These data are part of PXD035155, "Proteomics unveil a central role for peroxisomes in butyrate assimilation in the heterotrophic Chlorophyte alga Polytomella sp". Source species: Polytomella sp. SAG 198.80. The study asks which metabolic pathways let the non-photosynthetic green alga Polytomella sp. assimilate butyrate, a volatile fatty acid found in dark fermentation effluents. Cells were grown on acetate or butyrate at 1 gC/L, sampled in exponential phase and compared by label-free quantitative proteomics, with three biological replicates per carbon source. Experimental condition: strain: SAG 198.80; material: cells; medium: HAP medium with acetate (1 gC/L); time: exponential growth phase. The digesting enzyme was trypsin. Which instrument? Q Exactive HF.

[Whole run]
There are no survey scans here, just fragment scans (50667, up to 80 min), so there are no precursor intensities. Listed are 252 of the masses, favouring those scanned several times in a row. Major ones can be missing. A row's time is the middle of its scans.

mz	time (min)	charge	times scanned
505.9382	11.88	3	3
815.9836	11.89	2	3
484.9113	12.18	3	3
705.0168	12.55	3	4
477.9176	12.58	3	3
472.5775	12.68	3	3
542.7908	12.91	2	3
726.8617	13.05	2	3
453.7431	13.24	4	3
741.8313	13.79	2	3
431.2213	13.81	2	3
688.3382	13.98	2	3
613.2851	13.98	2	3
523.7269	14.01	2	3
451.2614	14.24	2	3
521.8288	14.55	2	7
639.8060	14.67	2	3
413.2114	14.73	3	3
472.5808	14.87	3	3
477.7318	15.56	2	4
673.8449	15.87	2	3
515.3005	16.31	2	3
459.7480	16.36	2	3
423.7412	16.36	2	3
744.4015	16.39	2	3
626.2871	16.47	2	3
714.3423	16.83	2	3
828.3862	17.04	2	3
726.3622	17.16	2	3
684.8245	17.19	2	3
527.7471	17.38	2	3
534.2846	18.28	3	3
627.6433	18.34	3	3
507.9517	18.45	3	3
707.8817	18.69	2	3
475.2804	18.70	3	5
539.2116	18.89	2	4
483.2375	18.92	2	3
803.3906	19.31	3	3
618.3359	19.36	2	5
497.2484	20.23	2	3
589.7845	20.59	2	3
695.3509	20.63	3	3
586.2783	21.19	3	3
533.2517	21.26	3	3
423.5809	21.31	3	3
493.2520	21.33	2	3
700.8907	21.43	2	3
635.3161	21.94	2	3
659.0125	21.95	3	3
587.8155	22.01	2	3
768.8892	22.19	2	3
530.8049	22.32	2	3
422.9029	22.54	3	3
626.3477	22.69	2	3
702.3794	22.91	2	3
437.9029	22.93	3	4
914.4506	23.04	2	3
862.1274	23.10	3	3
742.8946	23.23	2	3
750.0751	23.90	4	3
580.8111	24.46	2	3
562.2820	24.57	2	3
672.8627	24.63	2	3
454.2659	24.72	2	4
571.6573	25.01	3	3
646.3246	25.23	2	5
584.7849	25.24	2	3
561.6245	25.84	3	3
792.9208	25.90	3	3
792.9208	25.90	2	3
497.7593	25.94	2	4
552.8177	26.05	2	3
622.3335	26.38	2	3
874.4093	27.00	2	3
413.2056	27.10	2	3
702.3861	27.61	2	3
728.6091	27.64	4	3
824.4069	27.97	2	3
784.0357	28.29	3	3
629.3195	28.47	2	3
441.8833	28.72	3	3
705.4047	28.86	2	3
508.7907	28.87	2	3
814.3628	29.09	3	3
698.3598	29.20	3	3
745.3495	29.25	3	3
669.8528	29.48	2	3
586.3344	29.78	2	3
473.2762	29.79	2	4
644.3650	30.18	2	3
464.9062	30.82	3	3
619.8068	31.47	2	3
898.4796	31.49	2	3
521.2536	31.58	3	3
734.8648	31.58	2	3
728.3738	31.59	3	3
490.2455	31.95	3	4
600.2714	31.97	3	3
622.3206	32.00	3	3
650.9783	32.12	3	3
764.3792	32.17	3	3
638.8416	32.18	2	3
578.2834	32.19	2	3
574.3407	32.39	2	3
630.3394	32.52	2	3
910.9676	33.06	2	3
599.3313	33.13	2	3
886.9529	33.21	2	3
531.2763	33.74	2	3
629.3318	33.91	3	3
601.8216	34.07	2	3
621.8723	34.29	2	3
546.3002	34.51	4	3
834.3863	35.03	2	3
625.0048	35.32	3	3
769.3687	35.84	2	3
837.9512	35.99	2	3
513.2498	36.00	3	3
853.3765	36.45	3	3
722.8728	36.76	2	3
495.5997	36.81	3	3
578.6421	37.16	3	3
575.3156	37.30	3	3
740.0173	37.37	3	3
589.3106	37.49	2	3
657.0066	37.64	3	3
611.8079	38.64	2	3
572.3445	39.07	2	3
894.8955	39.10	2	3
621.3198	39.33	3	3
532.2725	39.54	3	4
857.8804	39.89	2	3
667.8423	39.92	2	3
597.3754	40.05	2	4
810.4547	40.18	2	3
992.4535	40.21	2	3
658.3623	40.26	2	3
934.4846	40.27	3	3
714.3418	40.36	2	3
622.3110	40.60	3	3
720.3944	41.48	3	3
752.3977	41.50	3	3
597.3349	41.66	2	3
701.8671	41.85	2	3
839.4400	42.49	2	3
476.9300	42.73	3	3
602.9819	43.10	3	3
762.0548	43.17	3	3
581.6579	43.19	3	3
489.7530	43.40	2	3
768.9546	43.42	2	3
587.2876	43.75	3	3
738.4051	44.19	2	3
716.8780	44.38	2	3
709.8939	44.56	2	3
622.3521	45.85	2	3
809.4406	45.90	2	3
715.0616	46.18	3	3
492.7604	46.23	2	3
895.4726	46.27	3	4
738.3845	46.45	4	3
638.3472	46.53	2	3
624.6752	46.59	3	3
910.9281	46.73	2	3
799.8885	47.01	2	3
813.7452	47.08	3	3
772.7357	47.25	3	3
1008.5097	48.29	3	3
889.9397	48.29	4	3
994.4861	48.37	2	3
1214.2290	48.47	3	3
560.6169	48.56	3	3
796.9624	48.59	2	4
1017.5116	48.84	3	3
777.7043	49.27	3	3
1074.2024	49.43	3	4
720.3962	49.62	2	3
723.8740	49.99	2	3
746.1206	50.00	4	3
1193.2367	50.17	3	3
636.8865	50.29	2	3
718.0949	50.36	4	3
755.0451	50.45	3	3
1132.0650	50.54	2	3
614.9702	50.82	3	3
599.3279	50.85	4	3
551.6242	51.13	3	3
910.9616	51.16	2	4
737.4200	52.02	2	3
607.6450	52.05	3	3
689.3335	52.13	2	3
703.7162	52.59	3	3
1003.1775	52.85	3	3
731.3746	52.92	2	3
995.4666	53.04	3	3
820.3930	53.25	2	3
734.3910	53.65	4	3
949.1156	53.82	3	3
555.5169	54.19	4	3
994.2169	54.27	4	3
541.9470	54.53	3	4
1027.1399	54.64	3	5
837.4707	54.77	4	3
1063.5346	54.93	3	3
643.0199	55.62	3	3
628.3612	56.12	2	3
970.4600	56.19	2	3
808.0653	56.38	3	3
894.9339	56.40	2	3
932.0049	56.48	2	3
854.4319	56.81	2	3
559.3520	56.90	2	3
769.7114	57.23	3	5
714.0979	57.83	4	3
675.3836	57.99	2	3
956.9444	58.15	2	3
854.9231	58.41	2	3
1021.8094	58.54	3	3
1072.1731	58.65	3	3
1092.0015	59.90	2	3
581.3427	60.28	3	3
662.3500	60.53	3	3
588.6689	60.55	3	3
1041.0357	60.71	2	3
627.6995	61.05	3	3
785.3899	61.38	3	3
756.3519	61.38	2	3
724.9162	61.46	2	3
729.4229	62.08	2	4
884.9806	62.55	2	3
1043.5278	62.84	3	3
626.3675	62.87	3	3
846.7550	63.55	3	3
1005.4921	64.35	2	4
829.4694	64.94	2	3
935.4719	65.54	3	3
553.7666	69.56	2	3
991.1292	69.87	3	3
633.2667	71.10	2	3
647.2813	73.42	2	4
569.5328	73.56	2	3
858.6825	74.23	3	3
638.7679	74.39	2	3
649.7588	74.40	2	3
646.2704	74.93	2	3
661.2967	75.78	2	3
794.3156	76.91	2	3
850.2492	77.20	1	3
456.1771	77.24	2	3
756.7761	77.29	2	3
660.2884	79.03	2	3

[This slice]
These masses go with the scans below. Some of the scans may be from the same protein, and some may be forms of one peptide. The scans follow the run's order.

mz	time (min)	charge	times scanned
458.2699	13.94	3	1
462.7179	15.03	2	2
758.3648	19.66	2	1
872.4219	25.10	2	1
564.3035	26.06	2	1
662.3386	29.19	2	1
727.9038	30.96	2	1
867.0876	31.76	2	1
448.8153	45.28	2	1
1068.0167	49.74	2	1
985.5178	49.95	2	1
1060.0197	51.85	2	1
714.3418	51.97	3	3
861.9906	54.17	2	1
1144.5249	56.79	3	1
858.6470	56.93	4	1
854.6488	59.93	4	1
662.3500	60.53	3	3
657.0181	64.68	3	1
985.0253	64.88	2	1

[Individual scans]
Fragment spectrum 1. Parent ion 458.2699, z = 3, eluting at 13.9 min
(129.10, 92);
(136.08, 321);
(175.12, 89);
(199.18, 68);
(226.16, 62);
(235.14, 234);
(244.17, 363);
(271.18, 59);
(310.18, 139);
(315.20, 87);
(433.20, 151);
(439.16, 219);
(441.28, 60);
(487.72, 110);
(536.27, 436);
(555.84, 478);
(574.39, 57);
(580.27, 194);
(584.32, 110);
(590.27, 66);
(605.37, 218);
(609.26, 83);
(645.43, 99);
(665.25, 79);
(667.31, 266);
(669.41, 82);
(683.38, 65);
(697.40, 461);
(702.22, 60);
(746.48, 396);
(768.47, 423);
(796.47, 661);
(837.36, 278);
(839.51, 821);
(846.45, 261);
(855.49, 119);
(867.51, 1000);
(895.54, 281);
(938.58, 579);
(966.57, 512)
Interpretation: YVVRPSSGIVAPK
Confidence: 95%
Annotation:
129.10 → y1-18
136.08 → Y immonium
226.16 → y2-18
235.14 → a2
244.17 → y2
315.20 → y3
555.84 → y11^2
605.37 → y12^2
846.45 → b8
855.49 → y9

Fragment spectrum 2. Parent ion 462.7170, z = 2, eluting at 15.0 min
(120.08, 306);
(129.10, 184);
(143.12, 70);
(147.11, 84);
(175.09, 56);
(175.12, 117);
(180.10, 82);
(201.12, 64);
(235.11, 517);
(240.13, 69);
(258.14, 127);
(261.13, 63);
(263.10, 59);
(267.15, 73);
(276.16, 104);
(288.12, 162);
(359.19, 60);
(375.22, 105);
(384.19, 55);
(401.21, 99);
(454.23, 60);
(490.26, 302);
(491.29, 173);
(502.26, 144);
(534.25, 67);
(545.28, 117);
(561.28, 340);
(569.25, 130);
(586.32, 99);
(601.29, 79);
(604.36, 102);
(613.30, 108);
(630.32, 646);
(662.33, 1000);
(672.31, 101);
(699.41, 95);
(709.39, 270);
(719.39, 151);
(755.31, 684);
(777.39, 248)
Interpretation: DFTADVEK
Confidence: 99%
Annotation:
120.08 → F immonium
129.10 → y1-18
147.11 → y1
235.11 → a2
258.14 → y2-18
263.10 → b2
276.16 → y2
288.12 → int TAD
375.22 → y3
490.26 → y4
561.28 → y5
662.33 → y6

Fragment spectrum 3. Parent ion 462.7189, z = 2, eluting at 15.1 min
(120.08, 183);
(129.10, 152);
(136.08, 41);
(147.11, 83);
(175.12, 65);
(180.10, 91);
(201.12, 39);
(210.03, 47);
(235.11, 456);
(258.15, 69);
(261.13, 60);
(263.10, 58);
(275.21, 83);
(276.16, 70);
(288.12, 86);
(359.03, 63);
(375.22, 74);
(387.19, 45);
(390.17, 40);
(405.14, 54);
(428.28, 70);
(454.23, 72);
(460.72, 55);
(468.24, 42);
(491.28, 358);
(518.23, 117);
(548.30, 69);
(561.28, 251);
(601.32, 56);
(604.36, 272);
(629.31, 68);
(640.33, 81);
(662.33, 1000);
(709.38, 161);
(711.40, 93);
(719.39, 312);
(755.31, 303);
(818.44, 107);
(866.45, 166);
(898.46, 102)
The same precursor as scan 2 and at about the same time. Shared peaks include scan 2's b2, y1, y2, y3, y5 and y6.
Interpretation: DFTADVEK
Confidence: 98%
Annotation:
120.08 → F immonium
129.10 → y1-18
147.11 → y1
235.11 → a2
258.15 → y2-18
263.10 → b2
276.16 → y2
288.12 → int TAD
375.22 → y3
387.19 → int TADV
561.28 → y5
662.33 → y6

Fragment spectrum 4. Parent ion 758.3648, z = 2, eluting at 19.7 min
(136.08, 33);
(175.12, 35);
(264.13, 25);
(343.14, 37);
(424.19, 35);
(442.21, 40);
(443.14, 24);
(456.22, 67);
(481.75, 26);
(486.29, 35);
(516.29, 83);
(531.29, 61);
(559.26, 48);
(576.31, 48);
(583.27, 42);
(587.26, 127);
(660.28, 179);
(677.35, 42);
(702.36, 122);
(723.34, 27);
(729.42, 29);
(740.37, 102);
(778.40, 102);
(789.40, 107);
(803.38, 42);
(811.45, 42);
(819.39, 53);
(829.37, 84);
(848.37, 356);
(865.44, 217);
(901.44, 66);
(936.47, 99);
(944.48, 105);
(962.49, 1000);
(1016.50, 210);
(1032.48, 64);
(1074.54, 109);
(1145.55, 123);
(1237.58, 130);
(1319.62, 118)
Interpretation: VPC(pam)AIISTPDDDAK
Confidence: 40%
Annotation:
442.21 → b4
443.14 → int PDDD
456.22 → int PC(pam)AI
660.28 → y6
848.37 → y8
1074.54 → y10
1145.55 → y11
1319.62 → y12

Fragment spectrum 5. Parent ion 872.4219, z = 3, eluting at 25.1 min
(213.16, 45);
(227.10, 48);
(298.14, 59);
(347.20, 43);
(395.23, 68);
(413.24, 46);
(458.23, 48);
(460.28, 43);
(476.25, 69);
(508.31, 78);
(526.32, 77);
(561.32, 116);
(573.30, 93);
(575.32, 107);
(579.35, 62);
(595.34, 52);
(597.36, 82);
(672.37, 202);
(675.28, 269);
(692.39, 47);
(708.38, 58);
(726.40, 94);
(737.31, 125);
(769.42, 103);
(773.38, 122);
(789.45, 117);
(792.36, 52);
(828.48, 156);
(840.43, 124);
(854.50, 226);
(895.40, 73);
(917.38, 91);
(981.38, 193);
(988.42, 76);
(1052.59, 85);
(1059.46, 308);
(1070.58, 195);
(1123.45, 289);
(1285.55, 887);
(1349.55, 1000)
Interpretation: VIVEGPPPPPSPVPEAANEM(ox)DEEAK
Confidence: 90%
Annotation:
213.16 → b2
298.14 → int PEA
347.20 → y3
476.25 → int PPPPS
573.30 → int PPPPPS
575.32 → int PPPSPV
595.34 → b6
675.28 → y12^2
692.39 → b7
789.45 → b8
917.38 → y8-64
981.38 → y8
988.42 → y9-64
1059.46 → y10-64
1070.58 → b11
1123.45 → y10
1285.55 → y12-64
1349.55 → y12

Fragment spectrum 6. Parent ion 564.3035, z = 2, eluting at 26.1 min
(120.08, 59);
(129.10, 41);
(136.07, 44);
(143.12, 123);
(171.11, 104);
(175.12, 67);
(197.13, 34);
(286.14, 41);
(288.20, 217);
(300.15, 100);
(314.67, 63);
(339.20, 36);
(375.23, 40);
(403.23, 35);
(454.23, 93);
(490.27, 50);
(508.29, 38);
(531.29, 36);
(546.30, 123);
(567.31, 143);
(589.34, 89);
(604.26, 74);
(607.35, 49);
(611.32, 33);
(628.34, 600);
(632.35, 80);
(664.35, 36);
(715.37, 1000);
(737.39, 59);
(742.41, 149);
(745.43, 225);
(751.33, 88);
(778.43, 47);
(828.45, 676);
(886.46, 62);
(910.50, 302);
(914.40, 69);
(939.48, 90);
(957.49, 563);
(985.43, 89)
Interpretation: GIEISPQDLR
Confidence: 99%
Annotation:
143.12 → a2
171.11 → b2
175.12 → y1
288.20 → y2
300.15 → b3
314.67 → y5^2
403.23 → y3
454.23 → int PQDL
611.32 → y5-17
628.34 → y5
715.37 → y6
828.45 → y7
939.48 → y8-18
957.49 → y8

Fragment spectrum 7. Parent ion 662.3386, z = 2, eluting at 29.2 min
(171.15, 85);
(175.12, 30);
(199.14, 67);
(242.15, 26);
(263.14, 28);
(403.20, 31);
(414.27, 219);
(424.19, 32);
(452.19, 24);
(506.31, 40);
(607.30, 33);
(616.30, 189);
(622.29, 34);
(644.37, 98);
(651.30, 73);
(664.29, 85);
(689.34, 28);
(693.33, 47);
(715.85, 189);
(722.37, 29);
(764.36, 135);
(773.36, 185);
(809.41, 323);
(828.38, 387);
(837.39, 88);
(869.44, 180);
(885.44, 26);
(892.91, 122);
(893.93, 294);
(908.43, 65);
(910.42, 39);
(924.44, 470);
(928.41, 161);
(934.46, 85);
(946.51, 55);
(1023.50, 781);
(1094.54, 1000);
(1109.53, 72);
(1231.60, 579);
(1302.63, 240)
Interpretation: no peptide assigned

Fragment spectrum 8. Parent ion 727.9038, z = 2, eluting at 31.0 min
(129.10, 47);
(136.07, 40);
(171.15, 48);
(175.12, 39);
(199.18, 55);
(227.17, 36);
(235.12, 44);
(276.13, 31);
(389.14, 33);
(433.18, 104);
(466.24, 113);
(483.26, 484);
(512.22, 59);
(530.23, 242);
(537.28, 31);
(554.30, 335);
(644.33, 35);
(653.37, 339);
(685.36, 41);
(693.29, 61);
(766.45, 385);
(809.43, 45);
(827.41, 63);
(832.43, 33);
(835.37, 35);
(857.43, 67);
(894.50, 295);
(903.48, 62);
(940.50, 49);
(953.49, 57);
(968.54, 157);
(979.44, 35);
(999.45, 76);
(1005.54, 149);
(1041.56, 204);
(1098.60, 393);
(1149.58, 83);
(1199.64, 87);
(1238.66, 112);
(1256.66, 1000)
Interpretation: VVGTGFQLVAPPNR
Confidence: 99%
Annotation:
171.15 → a2
175.12 → y1
276.13 → int FQ
466.24 → y4-17
483.26 → y4
537.28 → y5-17
554.30 → y5
653.37 → y6
766.45 → y7
894.50 → y8
1098.60 → y10
1199.64 → y11
1238.66 → y12-18
1256.66 → y12

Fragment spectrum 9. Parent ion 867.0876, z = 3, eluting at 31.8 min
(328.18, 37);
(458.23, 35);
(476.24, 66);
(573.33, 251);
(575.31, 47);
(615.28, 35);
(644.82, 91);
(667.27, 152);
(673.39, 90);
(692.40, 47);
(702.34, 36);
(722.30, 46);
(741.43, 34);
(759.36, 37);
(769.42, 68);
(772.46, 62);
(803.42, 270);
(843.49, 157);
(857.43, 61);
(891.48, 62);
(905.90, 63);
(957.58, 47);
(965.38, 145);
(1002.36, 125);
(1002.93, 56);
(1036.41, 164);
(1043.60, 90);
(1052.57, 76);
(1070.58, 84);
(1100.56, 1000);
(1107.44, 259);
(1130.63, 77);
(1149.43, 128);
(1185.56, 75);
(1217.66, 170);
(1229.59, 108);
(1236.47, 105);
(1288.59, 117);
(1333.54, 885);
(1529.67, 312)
Compared with scan 5, the neutral mass is about 16.00 Da lighter. Recurring here: scan 5's b7 and b11. Shifted by that mass, divided by the ion's charge: that scan's y8 to 965.38, y10 to 1107.44, y12 to 1333.54, y12^2 to 667.27.
Interpretation: VIVEGPPPPPSPVPEAANEMDEEAK
Confidence: 90%
Annotation:
458.23 → y4-18
476.24 → y4
667.27 → y12^2
692.40 → b7
722.30 → y6
905.90 → y17^2
965.38 → y8
1036.41 → y9
1052.57 → b11-18
1070.58 → b11
1107.44 → y10
1185.56 → y23-17^2
1333.54 → y12
1529.67 → y14

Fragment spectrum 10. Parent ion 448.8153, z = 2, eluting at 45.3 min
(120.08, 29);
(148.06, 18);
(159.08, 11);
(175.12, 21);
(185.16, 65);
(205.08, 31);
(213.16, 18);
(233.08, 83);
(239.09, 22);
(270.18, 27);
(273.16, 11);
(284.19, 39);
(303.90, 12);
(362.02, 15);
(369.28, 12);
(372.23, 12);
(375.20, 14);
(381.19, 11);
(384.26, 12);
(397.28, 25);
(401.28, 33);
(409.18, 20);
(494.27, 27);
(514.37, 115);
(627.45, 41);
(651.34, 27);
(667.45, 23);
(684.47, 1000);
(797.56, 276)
Interpretation: VLGLIILR
Confidence: 99%
Annotation:
175.12 → y1
185.16 → a2
213.16 → b2
270.18 → b3
284.19 → int LGL
384.26 → y3-17
397.28 → int LGLI
401.28 → y3
514.37 → y4
627.45 → y5
667.45 → y6-17
684.47 → y6
797.56 → y7

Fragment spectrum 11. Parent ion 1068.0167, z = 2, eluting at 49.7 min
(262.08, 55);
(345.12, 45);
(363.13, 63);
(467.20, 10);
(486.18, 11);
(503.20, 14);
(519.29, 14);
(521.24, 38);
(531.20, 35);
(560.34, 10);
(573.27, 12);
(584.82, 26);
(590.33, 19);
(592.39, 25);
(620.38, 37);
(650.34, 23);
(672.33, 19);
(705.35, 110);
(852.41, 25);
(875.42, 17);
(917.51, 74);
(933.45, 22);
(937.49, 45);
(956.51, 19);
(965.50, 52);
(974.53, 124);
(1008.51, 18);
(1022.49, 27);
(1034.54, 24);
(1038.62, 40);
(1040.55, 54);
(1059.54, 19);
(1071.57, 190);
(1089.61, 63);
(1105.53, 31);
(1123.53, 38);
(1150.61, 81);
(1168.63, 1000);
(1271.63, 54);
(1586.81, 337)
Interpretation: M(ox)NTWPYGTPPGPGIADFIGK
Confidence: 90%
Annotation:
262.08 → b2
345.12 → b3-18
363.13 → b3
519.29 → int PPGPGI
531.20 → b4-18
584.82 → y12^2
650.34 → y6
917.51 → y9
974.53 → y10
1071.57 → y11
1150.61 → y12-18
1168.63 → y12
1586.81 → y16

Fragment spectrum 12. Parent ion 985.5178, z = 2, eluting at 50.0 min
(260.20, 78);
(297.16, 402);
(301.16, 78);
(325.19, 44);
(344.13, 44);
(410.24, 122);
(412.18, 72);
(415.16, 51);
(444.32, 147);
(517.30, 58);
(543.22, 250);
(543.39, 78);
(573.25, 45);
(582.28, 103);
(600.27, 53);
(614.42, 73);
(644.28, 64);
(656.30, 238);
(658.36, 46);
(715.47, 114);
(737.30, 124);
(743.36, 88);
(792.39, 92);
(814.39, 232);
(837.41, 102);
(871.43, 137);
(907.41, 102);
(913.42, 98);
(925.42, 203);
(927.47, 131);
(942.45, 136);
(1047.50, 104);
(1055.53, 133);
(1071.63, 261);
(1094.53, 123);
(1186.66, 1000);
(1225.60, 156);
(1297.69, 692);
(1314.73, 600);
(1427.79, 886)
Interpretation: MDPAQIQN(deam)DIQTAVALLK
Confidence: 98%
Annotation:
260.20 → y2
297.16 → int PAQ
344.13 → b3
410.24 → int PAQI
412.18 → int DPAQ
415.16 → b4
444.32 → y4
543.22 → b5
543.39 → y5
614.42 → y6
656.30 → b6
715.47 → y7
1071.63 → y10
1186.66 → y11
1297.69 → y12-17
1314.73 → y12
1427.79 → y13

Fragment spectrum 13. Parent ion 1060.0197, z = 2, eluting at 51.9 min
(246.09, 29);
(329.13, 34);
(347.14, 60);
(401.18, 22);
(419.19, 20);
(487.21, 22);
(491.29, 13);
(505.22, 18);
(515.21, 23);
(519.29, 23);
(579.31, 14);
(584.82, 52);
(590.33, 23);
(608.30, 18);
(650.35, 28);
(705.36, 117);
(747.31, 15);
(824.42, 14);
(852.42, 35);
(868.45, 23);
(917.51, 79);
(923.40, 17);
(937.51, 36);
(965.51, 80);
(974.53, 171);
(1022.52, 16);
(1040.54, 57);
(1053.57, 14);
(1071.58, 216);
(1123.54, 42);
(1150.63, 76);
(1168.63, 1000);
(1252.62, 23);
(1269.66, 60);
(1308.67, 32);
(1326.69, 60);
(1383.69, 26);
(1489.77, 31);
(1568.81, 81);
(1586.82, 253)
Relative to scan 11, the neutral mass is about 15.99 Da lighter. Recurring here: scan 11's y6, y9, y10, y11, y12, y12^2 and y16. Moved by the same mass: scan 11's b2 to 246.09, b3 to 347.14.
Interpretation: MNTWPYGTPPGPGIADFIGK
Confidence: 99%
Annotation:
246.09 → b2
329.13 → b3-18
347.14 → b3
419.19 → int PYGT
515.21 → b4-18
519.29 → int PPGPGI
579.31 → y5
584.82 → y12^2
650.35 → y6
917.51 → y9
974.53 → y10
1053.57 → y11-18
1071.58 → y11
1150.63 → y12-18
1168.63 → y12
1489.77 → y15
1568.81 → y16-18
1586.82 → y16

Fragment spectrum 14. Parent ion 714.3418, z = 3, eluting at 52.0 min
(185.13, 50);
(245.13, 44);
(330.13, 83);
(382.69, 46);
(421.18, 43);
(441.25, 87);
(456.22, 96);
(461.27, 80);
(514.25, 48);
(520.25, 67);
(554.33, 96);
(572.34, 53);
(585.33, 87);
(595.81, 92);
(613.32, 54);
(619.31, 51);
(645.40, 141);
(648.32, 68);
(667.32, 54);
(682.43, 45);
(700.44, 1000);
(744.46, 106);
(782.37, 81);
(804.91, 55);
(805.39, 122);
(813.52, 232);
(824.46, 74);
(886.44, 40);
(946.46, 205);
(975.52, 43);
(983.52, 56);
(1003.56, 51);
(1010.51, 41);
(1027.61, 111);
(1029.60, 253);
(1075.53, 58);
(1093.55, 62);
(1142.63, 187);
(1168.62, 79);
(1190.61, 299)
Interpretation: MNTWPYGTPPGPGIADFIGK with a sodium ion in place of a proton (+21.982 Da) (unlocalised)
Confidence: 35%
Annotation:
595.81 → y12^2
804.91 → y16^2
1093.55 → y11
1190.61 → y12

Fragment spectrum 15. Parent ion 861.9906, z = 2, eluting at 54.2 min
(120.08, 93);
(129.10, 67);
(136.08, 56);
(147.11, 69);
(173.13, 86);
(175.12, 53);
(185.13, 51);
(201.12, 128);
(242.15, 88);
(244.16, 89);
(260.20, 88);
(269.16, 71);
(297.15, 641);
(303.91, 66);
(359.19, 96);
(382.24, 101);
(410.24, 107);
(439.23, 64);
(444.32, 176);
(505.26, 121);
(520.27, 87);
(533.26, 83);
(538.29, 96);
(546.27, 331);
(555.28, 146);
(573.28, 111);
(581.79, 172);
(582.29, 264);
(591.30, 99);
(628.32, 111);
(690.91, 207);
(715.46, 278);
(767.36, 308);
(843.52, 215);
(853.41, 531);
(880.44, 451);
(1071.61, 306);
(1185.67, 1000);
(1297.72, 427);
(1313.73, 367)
Against scan 12, this peptide measures about 247.05 Da lighter. The peaks in common include that scan's y2, y4 and y7.
Interpretation: PAQIQNDIQTAVALLK
Confidence: 99%
Annotation:
129.10 → y1-18
147.11 → y1
185.13 → int AL
242.15 → int QI
260.20 → y2
269.16 → a3
297.15 → b3
382.24 → a4
410.24 → b4
444.32 → y4
538.29 → b5
715.46 → y7
767.36 → b7
843.52 → y8
880.44 → b8
1185.67 → y11
1313.73 → y12

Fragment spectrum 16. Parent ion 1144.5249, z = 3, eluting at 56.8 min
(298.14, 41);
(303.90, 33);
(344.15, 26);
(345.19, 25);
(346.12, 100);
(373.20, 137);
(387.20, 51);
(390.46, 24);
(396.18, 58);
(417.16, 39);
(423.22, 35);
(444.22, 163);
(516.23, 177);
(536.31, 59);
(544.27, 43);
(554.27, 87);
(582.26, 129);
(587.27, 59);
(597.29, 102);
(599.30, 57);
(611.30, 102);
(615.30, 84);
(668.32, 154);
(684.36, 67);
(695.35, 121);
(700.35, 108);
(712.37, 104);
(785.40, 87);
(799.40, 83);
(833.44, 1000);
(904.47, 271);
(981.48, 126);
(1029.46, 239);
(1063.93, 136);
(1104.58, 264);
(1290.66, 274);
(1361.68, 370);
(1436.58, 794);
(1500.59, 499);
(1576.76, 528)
Interpretation: AVTDEVLAGPFAAQSVFEVYEDQC(cam)HGFM(ox)AAR
Confidence: 60%
Annotation:
516.23 → b5
597.29 → b6-18
611.30 → y5
615.30 → b6
668.32 → y6
799.40 → b8
1029.46 → y9-64
1500.59 → y12

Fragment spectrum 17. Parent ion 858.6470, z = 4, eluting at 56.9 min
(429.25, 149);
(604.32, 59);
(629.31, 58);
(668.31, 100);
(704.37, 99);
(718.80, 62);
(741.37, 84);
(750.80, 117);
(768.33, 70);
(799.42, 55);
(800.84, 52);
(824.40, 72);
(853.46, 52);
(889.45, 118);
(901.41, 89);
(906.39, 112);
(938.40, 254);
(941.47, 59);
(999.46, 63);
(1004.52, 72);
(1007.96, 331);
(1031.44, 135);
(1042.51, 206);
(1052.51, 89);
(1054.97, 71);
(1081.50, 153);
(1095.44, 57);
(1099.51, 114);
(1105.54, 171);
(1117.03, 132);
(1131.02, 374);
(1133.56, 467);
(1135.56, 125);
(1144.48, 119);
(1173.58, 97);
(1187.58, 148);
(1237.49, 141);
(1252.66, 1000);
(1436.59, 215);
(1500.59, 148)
Interpretation: AVTDEVLAGPFAAQSVFEVYEDQC(cam)HGFM(ox)AAR
Confidence: 60%
Annotation:
604.32 → y6-64
668.31 → y6
718.80 → y12-64^2
741.37 → y7-64
750.80 → y12^2
799.42 → b8
901.41 → y8-64
906.39 → y15-64^2
938.40 → y15^2
1031.44 → y17^2
1436.59 → y12-64
1500.59 → y12

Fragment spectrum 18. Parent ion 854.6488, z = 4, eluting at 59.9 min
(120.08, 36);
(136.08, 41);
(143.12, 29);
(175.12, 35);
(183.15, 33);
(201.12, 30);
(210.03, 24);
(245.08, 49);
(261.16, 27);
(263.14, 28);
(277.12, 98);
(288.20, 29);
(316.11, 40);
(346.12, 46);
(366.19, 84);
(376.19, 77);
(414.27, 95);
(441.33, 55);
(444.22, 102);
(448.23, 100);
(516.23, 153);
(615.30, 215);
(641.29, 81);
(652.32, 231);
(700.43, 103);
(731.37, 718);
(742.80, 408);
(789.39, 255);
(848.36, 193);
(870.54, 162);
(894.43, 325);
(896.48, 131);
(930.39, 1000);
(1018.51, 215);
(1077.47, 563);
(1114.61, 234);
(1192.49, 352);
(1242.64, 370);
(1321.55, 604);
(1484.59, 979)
Interpretation: AVTDEVLAGPFAAQSVFEVYEDQC(cam)HGFMAAR
Confidence: 90%
Annotation:
120.08 → F immonium
136.08 → Y immonium
143.12 → a2
175.12 → y1
201.12 → int VT
245.08 → int DE
263.14 → int VY
277.12 → int FE
346.12 → int TDE
376.19 → int VFE
448.23 → y4
516.23 → b5
615.30 → b6
652.32 → y6
742.80 → y12^2
789.39 → y7
930.39 → y15^2
1077.47 → y9
1192.49 → y10
1242.64 → b13
1321.55 → y11
1484.59 → y12

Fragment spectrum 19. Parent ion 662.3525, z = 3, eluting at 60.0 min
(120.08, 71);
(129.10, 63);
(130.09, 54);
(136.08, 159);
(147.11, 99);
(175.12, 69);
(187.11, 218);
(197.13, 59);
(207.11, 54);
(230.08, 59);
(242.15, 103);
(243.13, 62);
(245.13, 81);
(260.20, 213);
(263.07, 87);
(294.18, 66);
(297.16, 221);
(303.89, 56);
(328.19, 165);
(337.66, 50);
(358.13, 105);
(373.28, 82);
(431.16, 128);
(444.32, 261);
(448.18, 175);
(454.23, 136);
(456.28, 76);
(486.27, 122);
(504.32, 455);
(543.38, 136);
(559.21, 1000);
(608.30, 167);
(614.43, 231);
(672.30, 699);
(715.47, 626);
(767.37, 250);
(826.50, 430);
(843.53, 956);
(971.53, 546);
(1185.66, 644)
Relative to scan 12, this peptide measures about 15.01 Da heavier. Shared peaks include scan 12's y2, y4, y5, y6 and y7.
Interpretation: M(ox)DPAQIQNDIQTAVALLK
Confidence: 99%
Annotation:
129.10 → y1-18
130.09 → y1-17
147.11 → y1
230.08 → int ND
242.15 → int QI
260.20 → y2
263.07 → b2
297.16 → int PAQ
373.28 → y3
431.16 → b4
444.32 → y4
543.38 → y5
559.21 → b5
614.43 → y6
672.30 → b6
715.47 → y7
826.50 → y8-17
843.53 → y8
1185.66 → y11

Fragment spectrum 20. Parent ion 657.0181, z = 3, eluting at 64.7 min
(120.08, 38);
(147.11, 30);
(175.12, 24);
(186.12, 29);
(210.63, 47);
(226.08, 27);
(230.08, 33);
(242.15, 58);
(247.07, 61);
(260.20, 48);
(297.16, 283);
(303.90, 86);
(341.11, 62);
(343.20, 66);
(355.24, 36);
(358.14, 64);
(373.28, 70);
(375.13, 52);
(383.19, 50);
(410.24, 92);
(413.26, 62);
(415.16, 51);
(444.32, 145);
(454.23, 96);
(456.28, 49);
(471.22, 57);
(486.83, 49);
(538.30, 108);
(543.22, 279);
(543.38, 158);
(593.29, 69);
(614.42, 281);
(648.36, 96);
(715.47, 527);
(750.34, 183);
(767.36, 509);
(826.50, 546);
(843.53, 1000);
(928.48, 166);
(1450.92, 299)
Compared with scan 12, this peptide measures about 0.99 Da lighter. Shared peaks include scan 12's b4, b5, y2, y4, y5, y6 and y7.
Interpretation: MDPAQIQNDIQTAVALLK
Confidence: 99%
Annotation:
147.11 → y1
230.08 → int ND
242.15 → int QI
247.07 → b2
260.20 → y2
297.16 → int PAQ
343.20 → int IQT
358.14 → int QND
373.28 → y3
410.24 → int PAQI
413.26 → y8-18^2
415.16 → b4
444.32 → y4
471.22 → int IQND
538.30 → int PAQIQ
543.22 → b5
543.38 → y5
614.42 → y6
715.47 → y7
826.50 → y8-17
843.53 → y8

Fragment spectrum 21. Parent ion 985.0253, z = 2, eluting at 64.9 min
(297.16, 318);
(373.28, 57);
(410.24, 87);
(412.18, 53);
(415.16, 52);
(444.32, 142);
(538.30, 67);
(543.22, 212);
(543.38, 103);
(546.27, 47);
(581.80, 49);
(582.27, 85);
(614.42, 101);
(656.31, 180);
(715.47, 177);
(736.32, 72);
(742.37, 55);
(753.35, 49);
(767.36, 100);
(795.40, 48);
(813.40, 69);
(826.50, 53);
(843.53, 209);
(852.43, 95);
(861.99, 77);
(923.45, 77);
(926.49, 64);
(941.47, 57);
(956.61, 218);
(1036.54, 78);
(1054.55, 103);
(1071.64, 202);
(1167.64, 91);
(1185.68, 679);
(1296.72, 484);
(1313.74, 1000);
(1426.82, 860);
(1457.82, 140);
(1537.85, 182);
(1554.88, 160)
Same neutral mass as scan 20, at another charge and at about the same time. Shared peaks include that scan's b4, b5, y3, y4, y5, y6, y7 and y8.
Interpretation: MDPAQIQNDIQTAVALLK
Confidence: 99%
Annotation:
297.16 → int PAQ
373.28 → y3
410.24 → int PAQI
412.18 → int DPAQ
415.16 → b4
444.32 → y4
538.30 → int PAQIQ
543.22 → b5
543.38 → y5
614.42 → y6
656.31 → b6
715.47 → y7
826.50 → y8-17
843.53 → y8
861.99 → y16^2
956.61 → y9
1071.64 → y10
1185.68 → y11
1296.72 → y12-17
1313.74 → y12
1426.82 → y13
1537.85 → y14-17
1554.88 → y14

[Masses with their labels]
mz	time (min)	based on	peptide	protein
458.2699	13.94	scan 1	YVVRPSSGIVAPK	MSP domain-containing protein (A0A7S0UMP2)
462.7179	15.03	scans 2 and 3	DFTADVEK	MSP domain-containing protein (A0A7S0UMP2)
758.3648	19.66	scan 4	VPC(pam)AIISTPDDDAK (only a guess)	Dienelactone hydrolase domain-containing protein (A0A7S0UT84), if the peptide is right
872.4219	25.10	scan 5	VIVEGPPPPPSPVPEAANEM(ox)DEEAK	MSP domain-containing protein (A0A7S0UMP2)
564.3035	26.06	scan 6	GIEISPQDLR	MSP domain-containing protein (A0A7S0UMP2)
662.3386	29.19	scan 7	unlabelled	-
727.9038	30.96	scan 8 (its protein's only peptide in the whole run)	VVGTGFQLVAPPNR	UBX domain-containing protein (A0A7S0YDD9) (rests on one peptide)
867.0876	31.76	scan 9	VIVEGPPPPPSPVPEAANEMDEEAK	MSP domain-containing protein (A0A7S0UMP2)
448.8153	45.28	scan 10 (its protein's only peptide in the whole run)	VLGLIILR	Sm protein B (A0A7S0YCY2) (rests on one peptide)
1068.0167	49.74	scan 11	M(ox)NTWPYGTPPGPGIADFIGK	Dienelactone hydrolase domain-containing protein (A0A7S0UT84)
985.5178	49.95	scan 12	MDPAQIQN(deam)DIQTAVALLK	Dienelactone hydrolase domain-containing protein (A0A7S0UT84)
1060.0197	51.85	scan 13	MNTWPYGTPPGPGIADFIGK	Dienelactone hydrolase domain-containing protein (A0A7S0UT84)
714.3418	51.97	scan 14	MNTWPYGTPPGPGIADFIGK with a sodium ion in place of a proton (+21.982 Da) (unlocalised) (only a guess)	Dienelactone hydrolase domain-containing protein (A0A7S0UT84), if the peptide is right
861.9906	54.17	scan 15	PAQIQNDIQTAVALLK	Dienelactone hydrolase domain-containing protein (A0A7S0UT84)
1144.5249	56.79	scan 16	AVTDEVLAGPFAAQSVFEVYEDQC(cam)HGFM(ox)AAR (uncertain)	Dienelactone hydrolase domain-containing protein (A0A7S0UT84), if the peptide is right
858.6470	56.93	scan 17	AVTDEVLAGPFAAQSVFEVYEDQC(cam)HGFM(ox)AAR (uncertain)	Dienelactone hydrolase domain-containing protein (A0A7S0UT84), if the peptide is right
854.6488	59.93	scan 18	AVTDEVLAGPFAAQSVFEVYEDQC(cam)HGFMAAR	Dienelactone hydrolase domain-containing protein (A0A7S0UT84)
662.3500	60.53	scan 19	M(ox)DPAQIQNDIQTAVALLK	Dienelactone hydrolase domain-containing protein (A0A7S0UT84)
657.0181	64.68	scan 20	MDPAQIQNDIQTAVALLK	Dienelactone hydrolase domain-containing protein (A0A7S0UT84)
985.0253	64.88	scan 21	MDPAQIQNDIQTAVALLK	Dienelactone hydrolase domain-containing protein (A0A7S0UT84)

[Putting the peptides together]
- Scans 1, 2, 3, 5, 6 and 9: 4 peptides of MSP domain-containing protein (PPAR00522_LOCUS792, A0A7S0UMP2, Polytomella parva). These scans cover residues 5-14, 49-61, 75-82 and 120-144 of its 236 residues.
- Scans 11, 12, 13, 15, 18, 19, 20 and 21: 4 peptides of Dienelactone hydrolase domain-containing protein (PPAR00522_LOCUS7713, A0A7S0UT84, Polytomella parva). These scans cover residues 85-122 and 189-219 of its 246 residues. Scans 4, 14, 16 and 17 may belong here too.